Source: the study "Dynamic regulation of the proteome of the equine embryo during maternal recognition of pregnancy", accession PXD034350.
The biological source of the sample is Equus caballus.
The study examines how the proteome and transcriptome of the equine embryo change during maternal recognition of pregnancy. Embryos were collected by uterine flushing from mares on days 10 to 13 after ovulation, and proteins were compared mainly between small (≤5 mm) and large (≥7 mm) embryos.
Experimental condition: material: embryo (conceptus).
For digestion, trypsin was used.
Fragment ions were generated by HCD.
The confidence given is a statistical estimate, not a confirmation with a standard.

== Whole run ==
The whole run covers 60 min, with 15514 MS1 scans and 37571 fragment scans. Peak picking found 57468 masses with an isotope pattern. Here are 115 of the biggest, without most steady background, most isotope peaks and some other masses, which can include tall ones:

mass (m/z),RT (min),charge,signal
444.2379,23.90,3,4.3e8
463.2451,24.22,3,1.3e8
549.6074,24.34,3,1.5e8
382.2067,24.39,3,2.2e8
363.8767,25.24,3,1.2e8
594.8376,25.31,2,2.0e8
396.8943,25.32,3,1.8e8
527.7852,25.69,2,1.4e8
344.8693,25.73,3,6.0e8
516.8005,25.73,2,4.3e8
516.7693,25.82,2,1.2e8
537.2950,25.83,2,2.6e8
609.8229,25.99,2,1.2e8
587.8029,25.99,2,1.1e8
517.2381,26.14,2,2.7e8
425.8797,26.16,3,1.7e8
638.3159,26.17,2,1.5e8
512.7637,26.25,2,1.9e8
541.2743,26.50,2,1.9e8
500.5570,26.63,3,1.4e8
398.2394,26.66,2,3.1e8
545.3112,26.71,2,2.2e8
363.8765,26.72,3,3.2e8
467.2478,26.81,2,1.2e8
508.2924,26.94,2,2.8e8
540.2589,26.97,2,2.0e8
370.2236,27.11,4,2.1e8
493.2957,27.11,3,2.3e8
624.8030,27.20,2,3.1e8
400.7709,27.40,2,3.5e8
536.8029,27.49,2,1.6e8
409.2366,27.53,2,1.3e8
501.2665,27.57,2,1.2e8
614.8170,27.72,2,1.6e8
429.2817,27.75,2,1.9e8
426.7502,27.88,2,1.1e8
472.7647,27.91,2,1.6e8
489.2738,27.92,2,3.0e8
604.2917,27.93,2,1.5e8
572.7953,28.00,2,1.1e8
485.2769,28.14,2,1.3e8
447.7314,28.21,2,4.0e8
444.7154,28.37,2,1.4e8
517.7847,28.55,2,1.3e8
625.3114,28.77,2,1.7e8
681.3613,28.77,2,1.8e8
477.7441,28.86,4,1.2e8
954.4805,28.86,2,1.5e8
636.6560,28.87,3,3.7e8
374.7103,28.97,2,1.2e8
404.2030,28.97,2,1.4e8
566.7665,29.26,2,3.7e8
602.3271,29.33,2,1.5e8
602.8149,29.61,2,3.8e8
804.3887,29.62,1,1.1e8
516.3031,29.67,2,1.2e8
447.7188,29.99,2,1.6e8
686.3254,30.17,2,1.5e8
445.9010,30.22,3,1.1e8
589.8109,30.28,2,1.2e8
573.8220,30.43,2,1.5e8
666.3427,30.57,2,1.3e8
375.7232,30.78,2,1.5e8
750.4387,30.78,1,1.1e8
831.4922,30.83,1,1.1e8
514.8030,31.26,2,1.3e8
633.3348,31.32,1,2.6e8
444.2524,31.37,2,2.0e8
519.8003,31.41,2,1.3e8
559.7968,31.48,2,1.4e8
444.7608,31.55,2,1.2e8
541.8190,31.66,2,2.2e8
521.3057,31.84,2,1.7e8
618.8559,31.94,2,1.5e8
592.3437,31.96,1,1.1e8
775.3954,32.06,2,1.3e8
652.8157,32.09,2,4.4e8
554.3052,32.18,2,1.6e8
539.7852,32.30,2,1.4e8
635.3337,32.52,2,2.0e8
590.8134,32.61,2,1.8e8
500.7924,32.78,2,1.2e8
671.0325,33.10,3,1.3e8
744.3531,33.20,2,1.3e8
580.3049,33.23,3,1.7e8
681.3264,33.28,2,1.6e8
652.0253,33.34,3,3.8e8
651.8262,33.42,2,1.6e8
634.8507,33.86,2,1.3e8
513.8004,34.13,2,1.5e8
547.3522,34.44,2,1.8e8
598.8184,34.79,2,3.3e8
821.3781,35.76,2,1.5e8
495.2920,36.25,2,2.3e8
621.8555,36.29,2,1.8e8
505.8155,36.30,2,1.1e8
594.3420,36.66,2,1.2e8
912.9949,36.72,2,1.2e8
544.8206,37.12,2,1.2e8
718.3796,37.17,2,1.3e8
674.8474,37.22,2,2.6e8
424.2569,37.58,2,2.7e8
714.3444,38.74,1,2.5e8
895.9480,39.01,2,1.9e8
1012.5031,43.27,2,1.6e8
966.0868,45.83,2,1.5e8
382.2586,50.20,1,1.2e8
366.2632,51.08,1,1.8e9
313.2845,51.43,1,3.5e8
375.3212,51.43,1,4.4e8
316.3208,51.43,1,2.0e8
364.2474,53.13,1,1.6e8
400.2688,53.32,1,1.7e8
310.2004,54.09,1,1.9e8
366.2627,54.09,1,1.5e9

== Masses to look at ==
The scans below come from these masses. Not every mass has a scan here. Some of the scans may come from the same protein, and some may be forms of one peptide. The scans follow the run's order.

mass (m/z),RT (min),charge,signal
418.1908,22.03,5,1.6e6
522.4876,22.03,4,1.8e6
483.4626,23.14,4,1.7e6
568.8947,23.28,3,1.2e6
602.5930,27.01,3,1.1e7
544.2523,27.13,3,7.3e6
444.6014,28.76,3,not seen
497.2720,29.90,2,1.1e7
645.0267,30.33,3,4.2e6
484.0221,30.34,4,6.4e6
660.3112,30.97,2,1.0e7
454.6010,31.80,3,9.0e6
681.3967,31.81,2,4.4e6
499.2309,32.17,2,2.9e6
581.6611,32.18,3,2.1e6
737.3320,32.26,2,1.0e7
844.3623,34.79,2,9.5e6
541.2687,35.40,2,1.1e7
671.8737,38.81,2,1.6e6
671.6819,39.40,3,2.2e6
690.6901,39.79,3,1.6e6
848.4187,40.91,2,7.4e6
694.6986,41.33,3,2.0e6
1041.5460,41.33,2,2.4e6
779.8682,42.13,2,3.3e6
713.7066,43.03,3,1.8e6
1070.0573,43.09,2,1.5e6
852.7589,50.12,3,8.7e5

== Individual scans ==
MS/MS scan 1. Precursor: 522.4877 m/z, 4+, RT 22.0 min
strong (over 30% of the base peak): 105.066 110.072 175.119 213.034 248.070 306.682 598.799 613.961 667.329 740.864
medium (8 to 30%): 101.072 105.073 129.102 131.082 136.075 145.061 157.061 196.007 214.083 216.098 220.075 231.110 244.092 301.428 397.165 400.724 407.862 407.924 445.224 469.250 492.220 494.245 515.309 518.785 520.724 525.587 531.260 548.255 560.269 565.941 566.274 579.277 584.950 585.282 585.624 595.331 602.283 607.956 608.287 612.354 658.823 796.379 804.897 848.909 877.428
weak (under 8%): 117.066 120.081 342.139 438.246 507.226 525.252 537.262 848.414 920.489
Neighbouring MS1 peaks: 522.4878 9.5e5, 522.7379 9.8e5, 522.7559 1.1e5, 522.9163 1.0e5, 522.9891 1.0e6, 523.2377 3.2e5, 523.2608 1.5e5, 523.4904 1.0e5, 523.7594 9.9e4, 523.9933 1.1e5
Fragment ions: 101.072 [imm Q], 110.072 [imm H], 117.066 [int SG-28], 120.081 [imm F], 145.061 [int SG], 175.119 [y1], 216.098 [int SQ], 220.075 [a2], 248.070 [b2], 306.682 [y5^2], 397.165 [int HC(+57.02)V], 400.724 [y7^2], 438.246 [int PPSR], 445.224 [y11^3], 469.250 [y8^2], 494.245 [y12^3], 515.309 [y4], 518.785 [y9^2], 565.941 [y14^3], 566.274 [y14^3+i], 584.950 [y15^3], 585.282 [y15^3+i], 595.331 [y5-17], 598.799 [y10^2], 612.354 [y5], 613.961 [y16^3], 658.823 [y11-17^2], 667.329 [y11^2], 740.864 [y12^2], 796.379 [y13-17^2], 804.897 [y13^2], 848.414 [y14^2], 848.909 [y14^2+i]
Peptide matches:
* SC(+57.02)SGSQFHC(+57.02)VHSTPPSRR, 0.99
From: Low-density lipoprotein receptor-related protein 2 (LRP2, F6ZGI6)

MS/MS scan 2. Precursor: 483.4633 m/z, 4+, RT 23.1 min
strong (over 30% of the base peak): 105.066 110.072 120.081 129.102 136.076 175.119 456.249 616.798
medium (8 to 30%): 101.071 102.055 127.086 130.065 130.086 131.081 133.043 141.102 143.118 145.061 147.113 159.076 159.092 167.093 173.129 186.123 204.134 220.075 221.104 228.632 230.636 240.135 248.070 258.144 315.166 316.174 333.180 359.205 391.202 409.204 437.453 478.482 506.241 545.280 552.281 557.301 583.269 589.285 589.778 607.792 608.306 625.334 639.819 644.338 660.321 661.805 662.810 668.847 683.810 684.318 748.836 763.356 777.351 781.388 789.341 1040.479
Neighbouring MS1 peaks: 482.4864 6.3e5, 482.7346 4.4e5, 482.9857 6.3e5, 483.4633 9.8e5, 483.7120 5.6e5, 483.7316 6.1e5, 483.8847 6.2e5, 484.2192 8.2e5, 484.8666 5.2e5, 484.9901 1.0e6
Against scan 1, this peptide measures about 156.10 Da lighter. Shared peaks include scan 1's b2 and y1. Shifted by that mass, divided by the ion's charge: that scan's y4 to 359.205 (y3 here), y5 to 456.249 (y4 here), y5^2 to 228.632 (y4^2 here), y8^2 to 391.202 (y7^2 here), y11^2 to 589.285 (y10^2 here).
Fragment ions: 101.071 [imm Q], 110.072 [imm H], 120.081 [imm F], 133.043 [imm C(cam)], 175.119 [y1], 220.075 [a2], 228.632 [y4^2], 248.070 [b2], 359.205 [y3], 391.202 [y7^2], 456.249 [y4], 557.301 [y5], 589.285 [y10^2], 644.338 [y6], 662.810 [y11^2], 781.388 [y7], 1040.479 [y9]
Peptide matches:
* SC(+57.02)SGSQFHC(+57.02)VHSTPPSR, 0.99
From: Low-density lipoprotein receptor-related protein 2 (LRP2, F6ZGI6)

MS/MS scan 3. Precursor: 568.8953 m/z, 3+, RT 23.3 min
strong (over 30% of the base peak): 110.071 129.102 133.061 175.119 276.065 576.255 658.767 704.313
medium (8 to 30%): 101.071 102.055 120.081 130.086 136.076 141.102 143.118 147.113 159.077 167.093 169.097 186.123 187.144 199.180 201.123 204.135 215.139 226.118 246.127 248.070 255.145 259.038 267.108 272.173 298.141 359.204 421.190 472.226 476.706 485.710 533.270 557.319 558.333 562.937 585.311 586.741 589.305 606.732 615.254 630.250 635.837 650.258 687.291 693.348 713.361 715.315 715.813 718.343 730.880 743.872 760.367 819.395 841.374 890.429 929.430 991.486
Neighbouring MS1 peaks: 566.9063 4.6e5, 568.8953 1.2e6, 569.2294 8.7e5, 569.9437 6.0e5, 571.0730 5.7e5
Fragment ions: 101.071 [imm Q], 102.055 [imm E], 110.071 [imm H], 175.119 [y1], 201.123 [int IS], 248.070 [a2], 255.145 [y2-17], 267.108 [int EH], 272.173 [y2], 276.065 [b2], 359.204 [y3], 421.190 [y7^2], 476.706 [y8-18^2], 485.710 [y8^2], 576.255 [y5], 586.741 [y10^2], 615.254 [y11^2], 650.258 [y12-17^2], 658.767 [y12^2], 687.291 [y6-17], 704.313 [y6], 715.315 [y13^2], 715.813 [y13^2+i], 841.374 [y7]
Peptide matches:
* DC(+57.02)ISGSDEHQGC(+57.02)SPR, 0.99
From: Low-density lipoprotein receptor-related protein 2 (LRP2, F6ZGI6)

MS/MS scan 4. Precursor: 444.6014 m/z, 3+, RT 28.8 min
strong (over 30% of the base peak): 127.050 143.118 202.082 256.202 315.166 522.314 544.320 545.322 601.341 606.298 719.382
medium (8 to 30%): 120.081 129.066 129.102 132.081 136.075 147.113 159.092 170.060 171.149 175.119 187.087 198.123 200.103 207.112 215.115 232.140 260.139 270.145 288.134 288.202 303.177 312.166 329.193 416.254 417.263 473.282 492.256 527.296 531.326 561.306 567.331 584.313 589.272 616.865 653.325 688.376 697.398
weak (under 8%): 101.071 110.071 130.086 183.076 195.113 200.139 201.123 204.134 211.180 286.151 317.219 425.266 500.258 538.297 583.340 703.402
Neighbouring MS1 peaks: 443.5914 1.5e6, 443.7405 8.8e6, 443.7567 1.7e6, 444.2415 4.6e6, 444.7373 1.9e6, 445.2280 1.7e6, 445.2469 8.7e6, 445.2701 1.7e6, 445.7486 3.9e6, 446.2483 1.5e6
Fragment ions: 110.071 [imm H], 171.149 [a2], 175.119 [y1], 288.202 [y2], 425.266 [y3], 522.314 [y4], 567.331 [y9^2], 616.865 [y10^2], 697.398 [b6]
Peptide matches:
* VVLRDNIPHLR, 0.90
From: Low-density lipoprotein receptor-related protein 2 (LRP2, F6ZGI6)

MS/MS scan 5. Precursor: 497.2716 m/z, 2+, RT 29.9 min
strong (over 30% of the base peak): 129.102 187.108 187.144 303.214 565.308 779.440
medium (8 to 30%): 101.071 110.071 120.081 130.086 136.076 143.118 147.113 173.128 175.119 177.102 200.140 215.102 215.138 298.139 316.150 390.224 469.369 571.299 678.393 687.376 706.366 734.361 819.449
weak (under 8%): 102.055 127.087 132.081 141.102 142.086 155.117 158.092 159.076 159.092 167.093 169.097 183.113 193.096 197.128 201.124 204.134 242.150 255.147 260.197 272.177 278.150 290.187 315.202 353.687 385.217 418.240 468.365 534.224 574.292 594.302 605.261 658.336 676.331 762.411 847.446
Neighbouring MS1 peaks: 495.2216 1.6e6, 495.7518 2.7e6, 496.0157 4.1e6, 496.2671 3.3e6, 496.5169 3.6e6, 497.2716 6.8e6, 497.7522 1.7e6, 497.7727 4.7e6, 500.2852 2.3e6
Fragment ions: 120.081 [imm F], 158.092 [y1-17], 173.128 [int VT-28], 175.119 [y1], 183.113 [int VT-18], 187.108 [a2], 187.144 [int TI-28], 197.128 [int TI-18], 201.124 [int VT], 215.102 [b2], 215.138 [int TI], 298.139 [b3-18], 303.214 [y2], 316.150 [b3], 390.224 [y6^2], 418.240 [y3], 565.308 [y4], 678.393 [y5], 762.411 [y6-17], 779.440 [y6]
Peptide matches:
* DVTIFDKR, 0.99
From: Low-density lipoprotein receptor-related protein 2 (LRP2, F6ZGI6)
Probable co-eluting peptide: IRDWYLK, 2+, precursor 497.28. Ions: 147.113 [y1], 260.197 [y2], 385.217 [b3], 571.299 [b4], 734.361 [b5], 847.446 [b6]

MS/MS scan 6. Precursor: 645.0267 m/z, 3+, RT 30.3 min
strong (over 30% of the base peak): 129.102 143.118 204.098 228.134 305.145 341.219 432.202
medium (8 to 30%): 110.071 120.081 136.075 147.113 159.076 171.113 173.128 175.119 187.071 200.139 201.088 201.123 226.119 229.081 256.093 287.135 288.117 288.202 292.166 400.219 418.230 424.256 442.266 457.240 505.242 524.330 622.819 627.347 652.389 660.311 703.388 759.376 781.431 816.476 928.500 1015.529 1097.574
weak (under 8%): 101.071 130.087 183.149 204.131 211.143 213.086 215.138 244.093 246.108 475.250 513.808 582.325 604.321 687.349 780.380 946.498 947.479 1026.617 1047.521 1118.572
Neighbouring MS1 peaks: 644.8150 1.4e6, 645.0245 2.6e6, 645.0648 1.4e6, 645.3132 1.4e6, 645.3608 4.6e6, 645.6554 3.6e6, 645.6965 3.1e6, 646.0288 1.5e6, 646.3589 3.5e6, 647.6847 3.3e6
Fragment ions: 110.071 [imm H], 173.128 [a2], 175.119 [y1], 201.123 [b2], 432.202 [y3], 660.311 [y5], 759.376 [y6], 1097.574 [y10]
Peptide matches:
* TVIAHVSKPGAIVLDPC(+57.02)R, 0.90
From: Low-density lipoprotein receptor-related protein 2 (LRP2, F6ZGI6)

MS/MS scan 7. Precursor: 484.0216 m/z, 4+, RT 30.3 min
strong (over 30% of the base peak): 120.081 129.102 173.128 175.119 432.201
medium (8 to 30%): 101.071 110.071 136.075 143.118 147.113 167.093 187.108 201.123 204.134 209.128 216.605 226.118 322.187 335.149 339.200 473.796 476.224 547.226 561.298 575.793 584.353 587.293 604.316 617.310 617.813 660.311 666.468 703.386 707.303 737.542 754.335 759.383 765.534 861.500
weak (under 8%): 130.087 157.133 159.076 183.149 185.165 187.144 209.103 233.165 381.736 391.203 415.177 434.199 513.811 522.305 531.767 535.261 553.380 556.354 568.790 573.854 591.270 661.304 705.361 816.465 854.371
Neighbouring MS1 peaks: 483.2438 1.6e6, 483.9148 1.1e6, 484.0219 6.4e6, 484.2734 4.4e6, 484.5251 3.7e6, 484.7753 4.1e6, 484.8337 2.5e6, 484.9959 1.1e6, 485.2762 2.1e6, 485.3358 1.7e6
The same neutral mass as scan 6, in a different charge state and at about the same time. The peaks in common include that scan's b2, y1, y3, y5 and y6.
Fragment ions: 110.071 [imm H], 173.128 [a2], 175.119 [y1], 201.123 [b2], 216.605 [y3^2], 226.118 [int PGA], 322.187 [int IAH], 335.149 [y2], 339.200 [int PGAI], 415.177 [y3-17], 432.201 [y3], 522.305 [b5], 547.226 [y4], 660.311 [y5], 759.383 [y6]
Peptide matches:
* TVIAHVSKPGAIVLDPC(+57.02)R, 0.90
From: Low-density lipoprotein receptor-related protein 2 (LRP2, F6ZGI6)

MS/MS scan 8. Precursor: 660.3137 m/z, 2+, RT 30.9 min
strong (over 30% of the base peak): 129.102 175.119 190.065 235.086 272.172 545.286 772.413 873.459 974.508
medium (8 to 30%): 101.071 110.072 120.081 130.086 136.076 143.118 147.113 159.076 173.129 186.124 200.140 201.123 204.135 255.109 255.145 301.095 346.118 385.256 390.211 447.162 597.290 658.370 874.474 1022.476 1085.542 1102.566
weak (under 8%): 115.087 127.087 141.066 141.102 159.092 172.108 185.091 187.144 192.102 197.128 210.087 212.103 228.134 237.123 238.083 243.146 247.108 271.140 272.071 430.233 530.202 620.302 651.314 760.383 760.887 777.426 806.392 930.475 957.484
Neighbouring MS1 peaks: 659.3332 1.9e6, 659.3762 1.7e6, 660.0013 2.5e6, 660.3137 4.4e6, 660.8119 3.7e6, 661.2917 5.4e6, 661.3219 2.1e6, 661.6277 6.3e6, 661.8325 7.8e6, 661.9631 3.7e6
Fragment ions: 101.071 [imm Q], 175.119 [y1], 190.065 [a1], 200.140 [int NI-28], 228.134 [int NI], 255.145 [y2-17], 272.172 [y2], 346.118 [b2], 385.256 [y3], 447.162 [b3], 530.202 [b4-18], 545.286 [y4], 651.314 [parent-18^2], 658.370 [y5], 772.413 [y6], 873.459 [y7], 957.484 [y8-17], 974.508 [y8], 1085.542 [y9-17], 1102.566 [y9]
Peptide matches:
* (+57.02)-C(+57.02)QTTNIC(+57.02)IPR, 0.90
From: Low-density lipoprotein receptor-related protein 2 (LRP2, F6ZGI6)

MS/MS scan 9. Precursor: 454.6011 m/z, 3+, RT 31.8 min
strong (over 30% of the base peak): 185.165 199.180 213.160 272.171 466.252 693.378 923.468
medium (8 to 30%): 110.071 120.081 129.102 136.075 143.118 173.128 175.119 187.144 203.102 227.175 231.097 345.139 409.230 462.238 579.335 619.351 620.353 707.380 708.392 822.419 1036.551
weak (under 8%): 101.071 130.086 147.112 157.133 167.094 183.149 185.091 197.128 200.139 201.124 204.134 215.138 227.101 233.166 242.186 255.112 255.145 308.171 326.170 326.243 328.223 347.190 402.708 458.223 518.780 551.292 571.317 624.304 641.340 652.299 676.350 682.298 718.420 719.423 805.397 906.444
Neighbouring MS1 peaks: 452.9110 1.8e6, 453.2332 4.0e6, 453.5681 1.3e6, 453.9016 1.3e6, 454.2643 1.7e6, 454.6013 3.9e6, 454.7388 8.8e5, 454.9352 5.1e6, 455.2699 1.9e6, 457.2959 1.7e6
Fragment ions: 110.071 [imm H], 175.119 [y1], 185.165 [a2], 187.144 [int IT-28], 197.128 [int IT-18], 199.180 [int IL-28], 203.102 [int TE-28], 213.160 [b2], 215.138 [int IT], 227.175 [int IL], 231.097 [int TE], 255.145 [y2-17], 272.171 [y2], 308.171 [int LGH], 326.243 [b3], 328.223 [int LIT], 345.139 [int TEN], 347.190 [y6^2], 402.708 [y7-18^2], 409.230 [y3], 458.223 [int ITEN], 462.238 [y8^2], 466.252 [y4], 518.780 [y9^2], 579.335 [y5], 676.350 [y6-17], 693.378 [y6], 805.397 [y7-17], 822.419 [y7], 906.444 [y8-17], 923.468 [y8], 1036.551 [y9]
Peptide matches:
* VILITENLGHPR, 0.99
From: Low-density lipoprotein receptor-related protein 2 (LRP2, F6ZGI6)

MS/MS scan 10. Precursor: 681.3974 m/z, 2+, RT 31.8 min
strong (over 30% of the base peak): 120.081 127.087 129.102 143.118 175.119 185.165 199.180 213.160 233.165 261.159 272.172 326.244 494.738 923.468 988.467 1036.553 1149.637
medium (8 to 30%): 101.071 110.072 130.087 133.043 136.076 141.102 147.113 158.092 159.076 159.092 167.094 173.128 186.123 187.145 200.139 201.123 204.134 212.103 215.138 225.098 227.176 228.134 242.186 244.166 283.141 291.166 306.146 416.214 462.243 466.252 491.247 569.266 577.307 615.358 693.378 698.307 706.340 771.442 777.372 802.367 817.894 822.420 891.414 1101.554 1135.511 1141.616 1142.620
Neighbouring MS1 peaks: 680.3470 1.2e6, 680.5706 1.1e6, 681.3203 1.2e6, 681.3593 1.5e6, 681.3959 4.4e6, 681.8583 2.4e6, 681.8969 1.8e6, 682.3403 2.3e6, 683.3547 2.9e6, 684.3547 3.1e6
Same neutral mass as scan 9, at another charge and at about the same time. The peaks in common include that scan's y1, y2, y4, y6, y7, y8, y8^2 and y9.
Fragment ions: 110.072 [imm H], 158.092 [y1-17], 175.119 [y1], 185.165 [a2], 213.160 [b2], 272.172 [y2], 326.244 [b3], 462.243 [y8^2], 466.252 [y4], 693.378 [y6], 822.420 [y7], 923.468 [y8], 1036.553 [y9], 1149.637 [y10]
Peptide matches:
* VILITENLGHPR, 0.99
From: Low-density lipoprotein receptor-related protein 2 (LRP2, F6ZGI6)

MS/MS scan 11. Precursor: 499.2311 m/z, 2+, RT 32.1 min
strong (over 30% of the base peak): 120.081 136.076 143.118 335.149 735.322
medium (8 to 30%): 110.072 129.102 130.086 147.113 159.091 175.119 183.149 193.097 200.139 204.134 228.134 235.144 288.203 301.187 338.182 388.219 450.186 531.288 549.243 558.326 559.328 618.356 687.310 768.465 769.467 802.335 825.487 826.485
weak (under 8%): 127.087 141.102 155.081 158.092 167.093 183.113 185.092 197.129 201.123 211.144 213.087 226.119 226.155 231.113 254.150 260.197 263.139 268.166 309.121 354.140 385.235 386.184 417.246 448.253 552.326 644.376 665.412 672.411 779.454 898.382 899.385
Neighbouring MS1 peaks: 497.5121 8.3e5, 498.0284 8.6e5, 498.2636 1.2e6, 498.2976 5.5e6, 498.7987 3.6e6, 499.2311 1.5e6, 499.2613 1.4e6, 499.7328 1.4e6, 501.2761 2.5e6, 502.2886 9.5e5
Fragment ions: 136.076 [imm Y], 158.092 [y1-17], 159.091 [imm W], 175.119 [y1], 235.144 [a2], 263.139 [b2], 335.149 [y2], 549.243 [y4], 735.322 [y5], 898.382 [y6]
Peptide matches:
* VYWVDC(+57.02)R, 0.95
From: Low-density lipoprotein receptor-related protein 2 (LRP2, F6ZGI6)

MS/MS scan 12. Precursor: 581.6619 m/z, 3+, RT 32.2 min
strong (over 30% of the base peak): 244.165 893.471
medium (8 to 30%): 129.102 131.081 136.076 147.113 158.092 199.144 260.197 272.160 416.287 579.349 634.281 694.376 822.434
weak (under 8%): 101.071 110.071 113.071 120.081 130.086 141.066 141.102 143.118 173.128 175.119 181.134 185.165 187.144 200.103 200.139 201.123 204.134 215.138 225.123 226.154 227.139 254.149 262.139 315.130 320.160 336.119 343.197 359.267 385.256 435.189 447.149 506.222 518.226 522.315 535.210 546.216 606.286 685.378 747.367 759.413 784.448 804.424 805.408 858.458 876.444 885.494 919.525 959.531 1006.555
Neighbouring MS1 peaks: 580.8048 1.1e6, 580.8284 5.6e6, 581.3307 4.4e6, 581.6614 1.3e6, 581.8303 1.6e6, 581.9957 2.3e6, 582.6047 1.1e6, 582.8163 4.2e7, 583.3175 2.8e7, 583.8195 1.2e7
Fragment ions: 110.071 [imm H], 120.081 [imm F], 136.076 [imm Y], 158.092 [y1-17], 175.119 [y1], 343.197 [y5^2], 385.256 [y3], 522.315 [y4], 685.378 [y5], 759.413 [b7], 784.448 [y6], 885.494 [y7], 959.531 [b9]
Peptide matches:
* TSLRPFGVTVYHPLR, 0.90
From: Low-density lipoprotein receptor-related protein 2 (LRP2, F6ZGI6)

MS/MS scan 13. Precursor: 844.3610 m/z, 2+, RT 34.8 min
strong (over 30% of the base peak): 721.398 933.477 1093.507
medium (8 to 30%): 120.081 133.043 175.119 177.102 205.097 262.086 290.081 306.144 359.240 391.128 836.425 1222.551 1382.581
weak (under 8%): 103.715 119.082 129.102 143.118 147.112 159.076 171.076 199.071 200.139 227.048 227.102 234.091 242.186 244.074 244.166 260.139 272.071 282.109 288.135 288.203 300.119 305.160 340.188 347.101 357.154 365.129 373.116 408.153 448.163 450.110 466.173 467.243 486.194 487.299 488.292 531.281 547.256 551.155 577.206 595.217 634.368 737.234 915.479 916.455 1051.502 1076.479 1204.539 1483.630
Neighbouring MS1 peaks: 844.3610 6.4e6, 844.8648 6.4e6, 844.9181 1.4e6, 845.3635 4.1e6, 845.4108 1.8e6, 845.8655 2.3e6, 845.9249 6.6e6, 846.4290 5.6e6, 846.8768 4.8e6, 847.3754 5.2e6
Fragment ions: 120.081 [imm F], 133.043 [imm C(cam)], 175.119 [y1], 177.102 [a2], 205.097 [b2], 234.091 [int TC(+57.02)-28], 244.074 [int TC(+57.02)-18], 262.086 [int TC(+57.02)], 272.071 [int C(+57.02)E-18], 282.109 [int PDS-18], 288.135 [b3-18], 288.203 [y2], 290.081 [int C(+57.02)E], 300.119 [int PDS], 306.144 [b3], 359.240 [y3], 373.116 [int C(+57.02)PD], 391.128 [int TC(+57.02)E], 448.163 [b4-18], 450.110 [int C(+57.02)EC(+57.02)], 466.173 [b4], 467.243 [y8^2], 487.299 [y4], 547.256 [y9^2], 551.155 [int TC(+57.02)EC(+57.02)], 577.206 [b5-18], 595.217 [b5], 634.368 [y5], 721.398 [y6], 737.234 [b6-18], 836.425 [y7], 916.455 [y8-17], 933.477 [y8], 1076.479 [y9-17], 1093.507 [y9], 1204.539 [y10-18], 1222.551 [y10], 1382.581 [y11], 1483.630 [y12]
Peptide matches:
* GFTC(+57.02)EC(+57.02)PDSFQALR, 0.99
From: Low-density lipoprotein receptor-related protein 2 (LRP2, F6ZGI6)

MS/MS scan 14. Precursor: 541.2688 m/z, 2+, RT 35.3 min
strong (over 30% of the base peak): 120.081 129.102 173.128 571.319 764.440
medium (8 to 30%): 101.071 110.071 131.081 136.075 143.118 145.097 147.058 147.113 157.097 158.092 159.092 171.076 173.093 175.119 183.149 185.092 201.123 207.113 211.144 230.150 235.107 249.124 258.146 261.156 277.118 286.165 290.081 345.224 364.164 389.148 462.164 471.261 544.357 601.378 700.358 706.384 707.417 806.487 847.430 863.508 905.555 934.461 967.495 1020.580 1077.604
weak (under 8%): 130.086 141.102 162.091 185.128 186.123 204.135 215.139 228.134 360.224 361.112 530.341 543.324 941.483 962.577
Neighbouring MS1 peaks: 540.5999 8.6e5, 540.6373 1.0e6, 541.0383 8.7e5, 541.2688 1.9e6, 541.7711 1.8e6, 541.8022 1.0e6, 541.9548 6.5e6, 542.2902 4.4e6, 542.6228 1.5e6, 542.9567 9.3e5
Fragment ions: 120.081 [imm F], 158.092 [y1-17], 175.119 [y1], 207.113 [a2], 235.107 [b2], 286.165 [y5^2], 345.224 [y3], 364.164 [b3-18], 571.319 [y5], 700.358 [y6], 847.430 [y7], 934.461 [y8]
Peptide matches:
* FSFEPEGIR, 0.99
From: Low-density lipoprotein receptor-related protein 2 (LRP2, F6ZGI6)

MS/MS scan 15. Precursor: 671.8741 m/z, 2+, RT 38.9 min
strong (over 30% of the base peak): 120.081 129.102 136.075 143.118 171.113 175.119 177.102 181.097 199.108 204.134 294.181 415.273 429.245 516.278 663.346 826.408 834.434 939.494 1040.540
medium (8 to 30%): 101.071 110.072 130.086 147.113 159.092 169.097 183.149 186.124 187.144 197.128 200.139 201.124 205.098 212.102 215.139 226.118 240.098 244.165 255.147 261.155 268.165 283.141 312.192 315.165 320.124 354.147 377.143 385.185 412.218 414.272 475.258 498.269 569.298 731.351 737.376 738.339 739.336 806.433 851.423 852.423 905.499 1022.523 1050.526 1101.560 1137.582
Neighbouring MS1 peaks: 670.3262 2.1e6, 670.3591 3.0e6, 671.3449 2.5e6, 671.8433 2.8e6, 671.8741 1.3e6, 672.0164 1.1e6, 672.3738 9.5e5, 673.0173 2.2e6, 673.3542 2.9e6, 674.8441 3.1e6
Fragment ions: 129.102 [y1-18], 130.086 [y1-17], 136.075 [imm Y], 147.113 [y1], 159.092 [imm W], 1101.560 [y8]
Peptide matches:
* KLYWLDTYLK, 0.60
From: Low-density lipoprotein receptor-related protein 2 (LRP2, F6ZGI6), if the peptide is right

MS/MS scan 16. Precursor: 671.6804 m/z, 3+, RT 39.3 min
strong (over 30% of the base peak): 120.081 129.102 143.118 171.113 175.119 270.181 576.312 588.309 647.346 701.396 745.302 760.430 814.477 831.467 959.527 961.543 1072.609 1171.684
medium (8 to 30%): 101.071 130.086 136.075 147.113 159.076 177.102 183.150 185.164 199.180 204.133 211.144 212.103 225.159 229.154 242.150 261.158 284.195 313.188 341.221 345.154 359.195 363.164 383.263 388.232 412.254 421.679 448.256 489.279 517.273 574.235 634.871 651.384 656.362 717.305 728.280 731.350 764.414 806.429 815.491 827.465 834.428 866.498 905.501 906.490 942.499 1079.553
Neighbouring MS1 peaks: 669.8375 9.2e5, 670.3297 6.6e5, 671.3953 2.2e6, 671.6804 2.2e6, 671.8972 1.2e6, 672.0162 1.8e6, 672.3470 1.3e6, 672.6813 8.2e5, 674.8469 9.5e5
Fragment ions: 120.081 [imm F], 159.076 [b2^2], 175.119 [y1], 388.232 [y3], 421.679 [b8^2], 517.273 [y4], 574.235 [b5], 588.309 [y5], 634.871 [y11^2], 701.396 [y6], 717.305 [a7], 728.280 [b7-17], 745.302 [b7], 814.477 [y7], 961.543 [y8], 1171.684 [y10]
Peptide matches:
* RC(+57.02)AADGNPPLFLLAENVR, 0.99
From: Low-density lipoprotein receptor-related protein 2 (LRP2, F6ZGI6)

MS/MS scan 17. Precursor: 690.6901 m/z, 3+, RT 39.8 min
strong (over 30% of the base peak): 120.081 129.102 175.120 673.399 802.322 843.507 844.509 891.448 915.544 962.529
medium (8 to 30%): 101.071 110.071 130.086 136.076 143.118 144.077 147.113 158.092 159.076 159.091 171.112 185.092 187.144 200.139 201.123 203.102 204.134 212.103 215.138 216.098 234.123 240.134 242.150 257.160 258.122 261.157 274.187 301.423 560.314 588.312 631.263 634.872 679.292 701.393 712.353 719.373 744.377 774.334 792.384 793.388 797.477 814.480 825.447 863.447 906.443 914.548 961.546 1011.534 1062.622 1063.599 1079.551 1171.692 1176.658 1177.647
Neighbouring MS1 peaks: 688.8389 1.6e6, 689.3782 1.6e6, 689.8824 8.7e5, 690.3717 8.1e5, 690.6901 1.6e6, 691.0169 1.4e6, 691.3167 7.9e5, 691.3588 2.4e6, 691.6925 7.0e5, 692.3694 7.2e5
Relative to scan 16, this peptide measures about 57.03 Da heavier. The peaks in common include that scan's y1, y5, y6, y7, y8, y10 and y11^2. Shifted by that mass: scan 16's b5 to 631.263, b7 to 802.322.
Fragment ions: 120.081 [imm F], 158.092 [y1-17], 175.120 [y1], 257.160 [y2-17], 274.187 [y2], 588.312 [y5], 631.263 [b5], 634.872 [y11^2], 701.393 [y6], 774.334 [a7], 802.322 [b7], 814.480 [y7], 961.546 [y8], 1171.692 [y10]
Peptide matches:
* (+57.02)-RC(+57.02)AADGNPPLFLLAENVR, 0.60
* RC(+57.02)AAD(+57.02)GNPPLFLLAENVR, 0.10
Localization is not certain.
From: Low-density lipoprotein receptor-related protein 2 (LRP2, F6ZGI6), if the peptide is right

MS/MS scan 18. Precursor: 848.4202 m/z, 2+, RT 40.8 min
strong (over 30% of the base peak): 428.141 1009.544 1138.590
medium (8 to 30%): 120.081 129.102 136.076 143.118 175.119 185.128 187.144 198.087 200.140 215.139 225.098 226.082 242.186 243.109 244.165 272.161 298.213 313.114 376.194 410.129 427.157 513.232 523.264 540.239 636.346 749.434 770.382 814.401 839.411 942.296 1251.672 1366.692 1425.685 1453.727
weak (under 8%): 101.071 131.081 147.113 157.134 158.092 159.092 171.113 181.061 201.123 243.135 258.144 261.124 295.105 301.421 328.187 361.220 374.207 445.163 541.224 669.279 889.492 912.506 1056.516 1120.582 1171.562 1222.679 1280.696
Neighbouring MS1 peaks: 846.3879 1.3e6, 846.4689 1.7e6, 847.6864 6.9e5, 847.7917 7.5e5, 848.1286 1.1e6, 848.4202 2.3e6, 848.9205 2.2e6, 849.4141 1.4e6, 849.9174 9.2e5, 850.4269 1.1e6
Fragment ions: 101.071 [a1], 120.081 [imm F], 136.076 [imm Y], 158.092 [y1-17], 175.119 [y1], 215.139 [int IE-28], 225.098 [b2-18], 226.082 [b2-17], 243.109 [b2], 243.135 [int IE], 261.124 [int PY], 313.114 [b3-17], 374.207 [int PYL], 376.194 [y3], 427.157 [b4-18], 428.141 [b4-17], 445.163 [b4], 523.264 [y4], 540.239 [b5-18], 541.224 [b5-17], 636.346 [y5], 669.279 [b6-18], 749.434 [y6], 839.411 [parent-18^2], 912.506 [y7], 1009.544 [y8], 1120.582 [y9-18], 1138.590 [y9], 1251.672 [y10], 1366.692 [y11], 1453.727 [y12]
Peptide matches:
* QNSDIEPYLIFSNR, 0.99
From: Low-density lipoprotein receptor-related protein 2 (LRP2, F6ZGI6)

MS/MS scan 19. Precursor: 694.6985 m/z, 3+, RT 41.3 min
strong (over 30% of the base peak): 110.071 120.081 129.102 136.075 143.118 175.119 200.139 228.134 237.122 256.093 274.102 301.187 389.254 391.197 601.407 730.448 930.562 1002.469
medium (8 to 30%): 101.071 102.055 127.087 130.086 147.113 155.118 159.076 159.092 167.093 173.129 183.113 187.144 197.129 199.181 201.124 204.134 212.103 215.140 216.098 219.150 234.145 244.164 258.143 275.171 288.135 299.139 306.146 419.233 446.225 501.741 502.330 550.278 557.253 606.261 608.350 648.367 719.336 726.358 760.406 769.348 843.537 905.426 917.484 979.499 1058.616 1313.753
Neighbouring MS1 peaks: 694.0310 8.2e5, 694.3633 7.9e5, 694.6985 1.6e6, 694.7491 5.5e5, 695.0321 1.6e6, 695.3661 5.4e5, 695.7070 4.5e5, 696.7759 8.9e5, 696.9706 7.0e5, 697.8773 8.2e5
Fragment ions: 101.071 [imm Q], 102.055 [imm E], 136.075 [imm Y], 175.119 [y1], 200.139 [a2], 228.134 [b2], 389.254 [y3], 391.197 [b3], 502.330 [y4], 601.407 [y5], 648.367 [y12-18^2], 730.448 [y6], 769.348 [b6], 843.537 [y7], 905.426 [b8-18], 930.562 [y8], 1058.616 [y9], 1313.753 [y12]
Peptide matches:
* NLYYTNPGTQSIEVLTLR, 0.99
From: Low-density lipoprotein receptor-related protein 2 (LRP2, F6ZGI6)

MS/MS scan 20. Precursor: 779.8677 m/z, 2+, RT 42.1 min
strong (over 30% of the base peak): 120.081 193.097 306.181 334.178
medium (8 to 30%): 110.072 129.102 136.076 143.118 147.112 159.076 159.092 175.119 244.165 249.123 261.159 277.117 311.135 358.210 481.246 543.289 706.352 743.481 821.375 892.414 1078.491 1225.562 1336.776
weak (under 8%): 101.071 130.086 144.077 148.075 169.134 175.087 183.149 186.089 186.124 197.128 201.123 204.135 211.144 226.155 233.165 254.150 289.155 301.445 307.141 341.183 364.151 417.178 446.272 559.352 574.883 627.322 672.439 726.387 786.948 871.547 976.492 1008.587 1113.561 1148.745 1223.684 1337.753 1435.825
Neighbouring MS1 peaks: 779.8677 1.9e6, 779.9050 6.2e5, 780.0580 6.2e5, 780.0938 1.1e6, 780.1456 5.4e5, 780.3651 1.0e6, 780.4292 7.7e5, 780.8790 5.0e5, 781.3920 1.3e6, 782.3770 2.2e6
Fragment ions: 101.071 [imm Q], 120.081 [imm F], 129.102 [y1-18], 130.086 [y1-17], 136.076 [imm Y], 147.112 [y1], 159.092 [imm W], 186.089 [int GQ], 193.097 [a1], 226.155 [y2-18], 233.165 [int LF-28], 244.165 [y2], 261.159 [int LF], 306.181 [a2], 334.178 [b2], 341.183 [y3-17], 358.210 [y3], 481.246 [b3], 543.289 [y5], 706.352 [y6], 821.375 [y7], 892.414 [y8], 1078.491 [y9], 1225.562 [y10]
Peptide matches:
* (+57.02)-YLFWADYGQNPK, 0.70
From: Low-density lipoprotein receptor-related protein 2 (LRP2, F6ZGI6), if the peptide is right

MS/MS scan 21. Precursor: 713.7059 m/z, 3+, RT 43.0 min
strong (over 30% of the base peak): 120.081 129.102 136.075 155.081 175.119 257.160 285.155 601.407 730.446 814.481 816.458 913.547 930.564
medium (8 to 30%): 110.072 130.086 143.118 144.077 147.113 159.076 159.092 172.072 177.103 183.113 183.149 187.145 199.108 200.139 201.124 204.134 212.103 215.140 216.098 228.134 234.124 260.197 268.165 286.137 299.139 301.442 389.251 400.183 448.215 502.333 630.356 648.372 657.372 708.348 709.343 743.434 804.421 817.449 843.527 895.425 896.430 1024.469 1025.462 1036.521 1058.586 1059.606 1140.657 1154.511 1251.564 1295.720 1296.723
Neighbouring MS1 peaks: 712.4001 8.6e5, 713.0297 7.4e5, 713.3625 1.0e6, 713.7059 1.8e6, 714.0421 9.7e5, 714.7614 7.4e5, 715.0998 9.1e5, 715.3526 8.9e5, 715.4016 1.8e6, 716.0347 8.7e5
Relative to scan 19, the neutral mass is about 57.02 Da heavier. The peaks in common include that scan's y1, y3, y4, y5, y6, y7 and y8. Shifted by that mass: scan 19's b2 to 285.155, b3 to 448.215.
Fragment ions: 136.075 [imm Y], 144.077 [a1], 155.081 [int PG], 159.076 [int GT], 172.072 [b1], 175.119 [y1], 183.113 [int SI-18], 187.145 [int LT-28], 201.124 [int SI], 212.103 [int NP], 215.140 [int LT], 216.098 [int TN], 257.160 [a2], 285.155 [b2], 389.251 [y3], 448.215 [b3], 502.333 [y4], 601.407 [y5], 648.372 [y12-18^2], 657.372 [y12^2], 730.446 [y6], 843.527 [y7], 913.547 [y8-17], 930.564 [y8], 1295.720 [y12-18], 1296.723 [y12-17]
Peptide matches:
* (+57.02)-NLYYTNPGTQSIEVLTLR, 0.85
From: Low-density lipoprotein receptor-related protein 2 (LRP2, F6ZGI6)

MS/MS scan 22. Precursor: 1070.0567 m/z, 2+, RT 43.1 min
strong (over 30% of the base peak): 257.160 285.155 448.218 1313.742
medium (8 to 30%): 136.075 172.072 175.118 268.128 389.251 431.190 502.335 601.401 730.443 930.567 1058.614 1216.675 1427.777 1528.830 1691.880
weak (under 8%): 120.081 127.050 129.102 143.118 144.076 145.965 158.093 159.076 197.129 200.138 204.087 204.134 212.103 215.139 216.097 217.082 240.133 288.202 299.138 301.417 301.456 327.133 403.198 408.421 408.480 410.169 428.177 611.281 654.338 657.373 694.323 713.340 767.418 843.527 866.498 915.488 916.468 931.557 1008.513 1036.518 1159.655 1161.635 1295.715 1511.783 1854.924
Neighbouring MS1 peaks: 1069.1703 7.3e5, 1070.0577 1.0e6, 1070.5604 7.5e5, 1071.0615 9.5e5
Same neutral mass as scan 21, in a different charge state and at about the same time. Recurring here: that scan's y1, y3, y4, y5, y6, y7, y8 and y12^2.
Fragment ions: 136.075 [imm Y], 144.076 [a1], 158.093 [y1-17], 159.076 [int GT], 172.072 [b1], 175.118 [y1], 197.129 [int LT-18], 212.103 [int NP], 215.139 [int LT], 216.097 [int TN], 257.160 [a2], 268.128 [b2-17], 285.155 [b2], 288.202 [y2], 299.138 [int YY-28], 327.133 [int YY], 389.251 [y3], 410.169 [int YYT-18], 428.177 [int YYT], 431.190 [b3-17], 448.218 [b3], 502.335 [y4], 601.401 [y5], 611.281 [b4], 657.373 [y12^2], 694.323 [b5-18], 730.443 [y6], 843.527 [y7], 930.567 [y8], 1058.614 [y9], 1159.655 [y10], 1216.675 [y11], 1295.715 [y12-18], 1313.742 [y12], 1427.777 [y13], 1511.783 [y14-17], 1528.830 [y14], 1691.880 [y15], 1854.924 [y16]
Peptide matches:
* (+57.02)-NLYYTNPGTQSIEVLTLR, 0.85
From: Low-density lipoprotein receptor-related protein 2 (LRP2, F6ZGI6)

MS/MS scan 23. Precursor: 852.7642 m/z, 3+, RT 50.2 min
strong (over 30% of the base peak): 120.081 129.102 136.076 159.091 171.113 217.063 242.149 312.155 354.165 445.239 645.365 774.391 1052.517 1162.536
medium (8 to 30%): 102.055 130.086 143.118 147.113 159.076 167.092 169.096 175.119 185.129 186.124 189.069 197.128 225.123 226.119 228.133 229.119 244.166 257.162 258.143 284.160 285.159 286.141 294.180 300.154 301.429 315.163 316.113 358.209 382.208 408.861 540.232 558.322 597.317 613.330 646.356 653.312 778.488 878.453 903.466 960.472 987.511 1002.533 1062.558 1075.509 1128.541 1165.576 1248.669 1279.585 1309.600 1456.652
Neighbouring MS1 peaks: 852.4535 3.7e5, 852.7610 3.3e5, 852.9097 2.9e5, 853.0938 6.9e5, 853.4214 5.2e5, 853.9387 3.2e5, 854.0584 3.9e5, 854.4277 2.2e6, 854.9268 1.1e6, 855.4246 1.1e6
Fragment ions: 102.055 [imm E], 120.081 [imm F], 129.102 [y1-18], 130.086 [y1-17], 136.076 [imm Y], 143.118 [a2], 147.113 [y1], 159.091 [imm W], 171.113 [b2], 185.129 [int IA], 229.119 [int LD], 242.149 [b3], 244.166 [y2], 258.143 [int TVG], 284.160 [y3-17], 300.154 [int ALD], 315.163 [int LSGG], 358.209 [y4], 445.239 [y5], 558.322 [y6], 645.365 [y7], 774.391 [y8], 960.472 [y9], 987.511 [b10], 1075.509 [y10], 1162.536 [y11], 1309.600 [y12], 1456.652 [y13]
Peptide matches:
* GIALDPTVGYLFFSDWESLSGGPK, 0.90
From: Low-density lipoprotein receptor-related protein 2 (LRP2, F6ZGI6)

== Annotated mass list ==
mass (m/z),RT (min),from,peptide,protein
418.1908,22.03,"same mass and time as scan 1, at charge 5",SC(+57.02)SGSQFHC(+57.02)VHSTPPSRR,LRP2
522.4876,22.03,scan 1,SC(+57.02)SGSQFHC(+57.02)VHSTPPSRR,LRP2
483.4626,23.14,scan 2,SC(+57.02)SGSQFHC(+57.02)VHSTPPSR,LRP2
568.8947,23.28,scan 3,DC(+57.02)ISGSDEHQGC(+57.02)SPR,LRP2
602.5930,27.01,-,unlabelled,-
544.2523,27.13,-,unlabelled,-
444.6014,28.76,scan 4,VVLRDNIPHLR,LRP2
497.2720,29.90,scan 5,DVTIFDKR,LRP2
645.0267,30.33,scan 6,TVIAHVSKPGAIVLDPC(+57.02)R,LRP2
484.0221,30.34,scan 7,TVIAHVSKPGAIVLDPC(+57.02)R,LRP2
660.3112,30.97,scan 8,(+57.02)-C(+57.02)QTTNIC(+57.02)IPR,LRP2
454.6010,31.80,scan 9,VILITENLGHPR,LRP2
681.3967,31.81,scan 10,VILITENLGHPR,LRP2
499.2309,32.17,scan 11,VYWVDC(+57.02)R,LRP2
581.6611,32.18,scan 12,TSLRPFGVTVYHPLR,LRP2
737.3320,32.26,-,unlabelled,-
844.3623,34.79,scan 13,GFTC(+57.02)EC(+57.02)PDSFQALR,LRP2
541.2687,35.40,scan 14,FSFEPEGIR,LRP2
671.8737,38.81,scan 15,KLYWLDTYLK (uncertain),"LRP2, if the peptide is right"
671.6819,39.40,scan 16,RC(+57.02)AADGNPPLFLLAENVR,LRP2
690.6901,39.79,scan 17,(+57.02)-RC(+57.02)AADGNPPLFLLAENVR (uncertain),"LRP2, if the peptide is right"
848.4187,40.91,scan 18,QNSDIEPYLIFSNR,LRP2
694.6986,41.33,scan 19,NLYYTNPGTQSIEVLTLR,LRP2
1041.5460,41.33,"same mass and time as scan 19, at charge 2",NLYYTNPGTQSIEVLTLR,LRP2
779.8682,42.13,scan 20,(+57.02)-YLFWADYGQNPK (uncertain),"LRP2, if the peptide is right"
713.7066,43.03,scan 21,(+57.02)-NLYYTNPGTQSIEVLTLR,LRP2
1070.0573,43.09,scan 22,(+57.02)-NLYYTNPGTQSIEVLTLR,LRP2
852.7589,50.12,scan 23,GIALDPTVGYLFFSDWESLSGGPK,LRP2

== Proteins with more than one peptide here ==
- Scans 1, 2, 3, 4, 5, 6, 7, 8, 9, 10, 11, 12, 13, 14, 16, 18, 19, 21, 22 and 23: 16 peptides of Low-density lipoprotein receptor-related protein 2 (LRP2, F6ZGI6). These scans cover residues 507-542, 576-582, 646-660, 1261-1275, 1840-1857, 2001-2011, 2331-2338, 2507-2524, 2639-2647, 2835-2844, 2953-2970, 3199-3212, 3494-3507 and 4052-4069 of its 4662 residues. Scans 15, 17 and 20 may belong here too.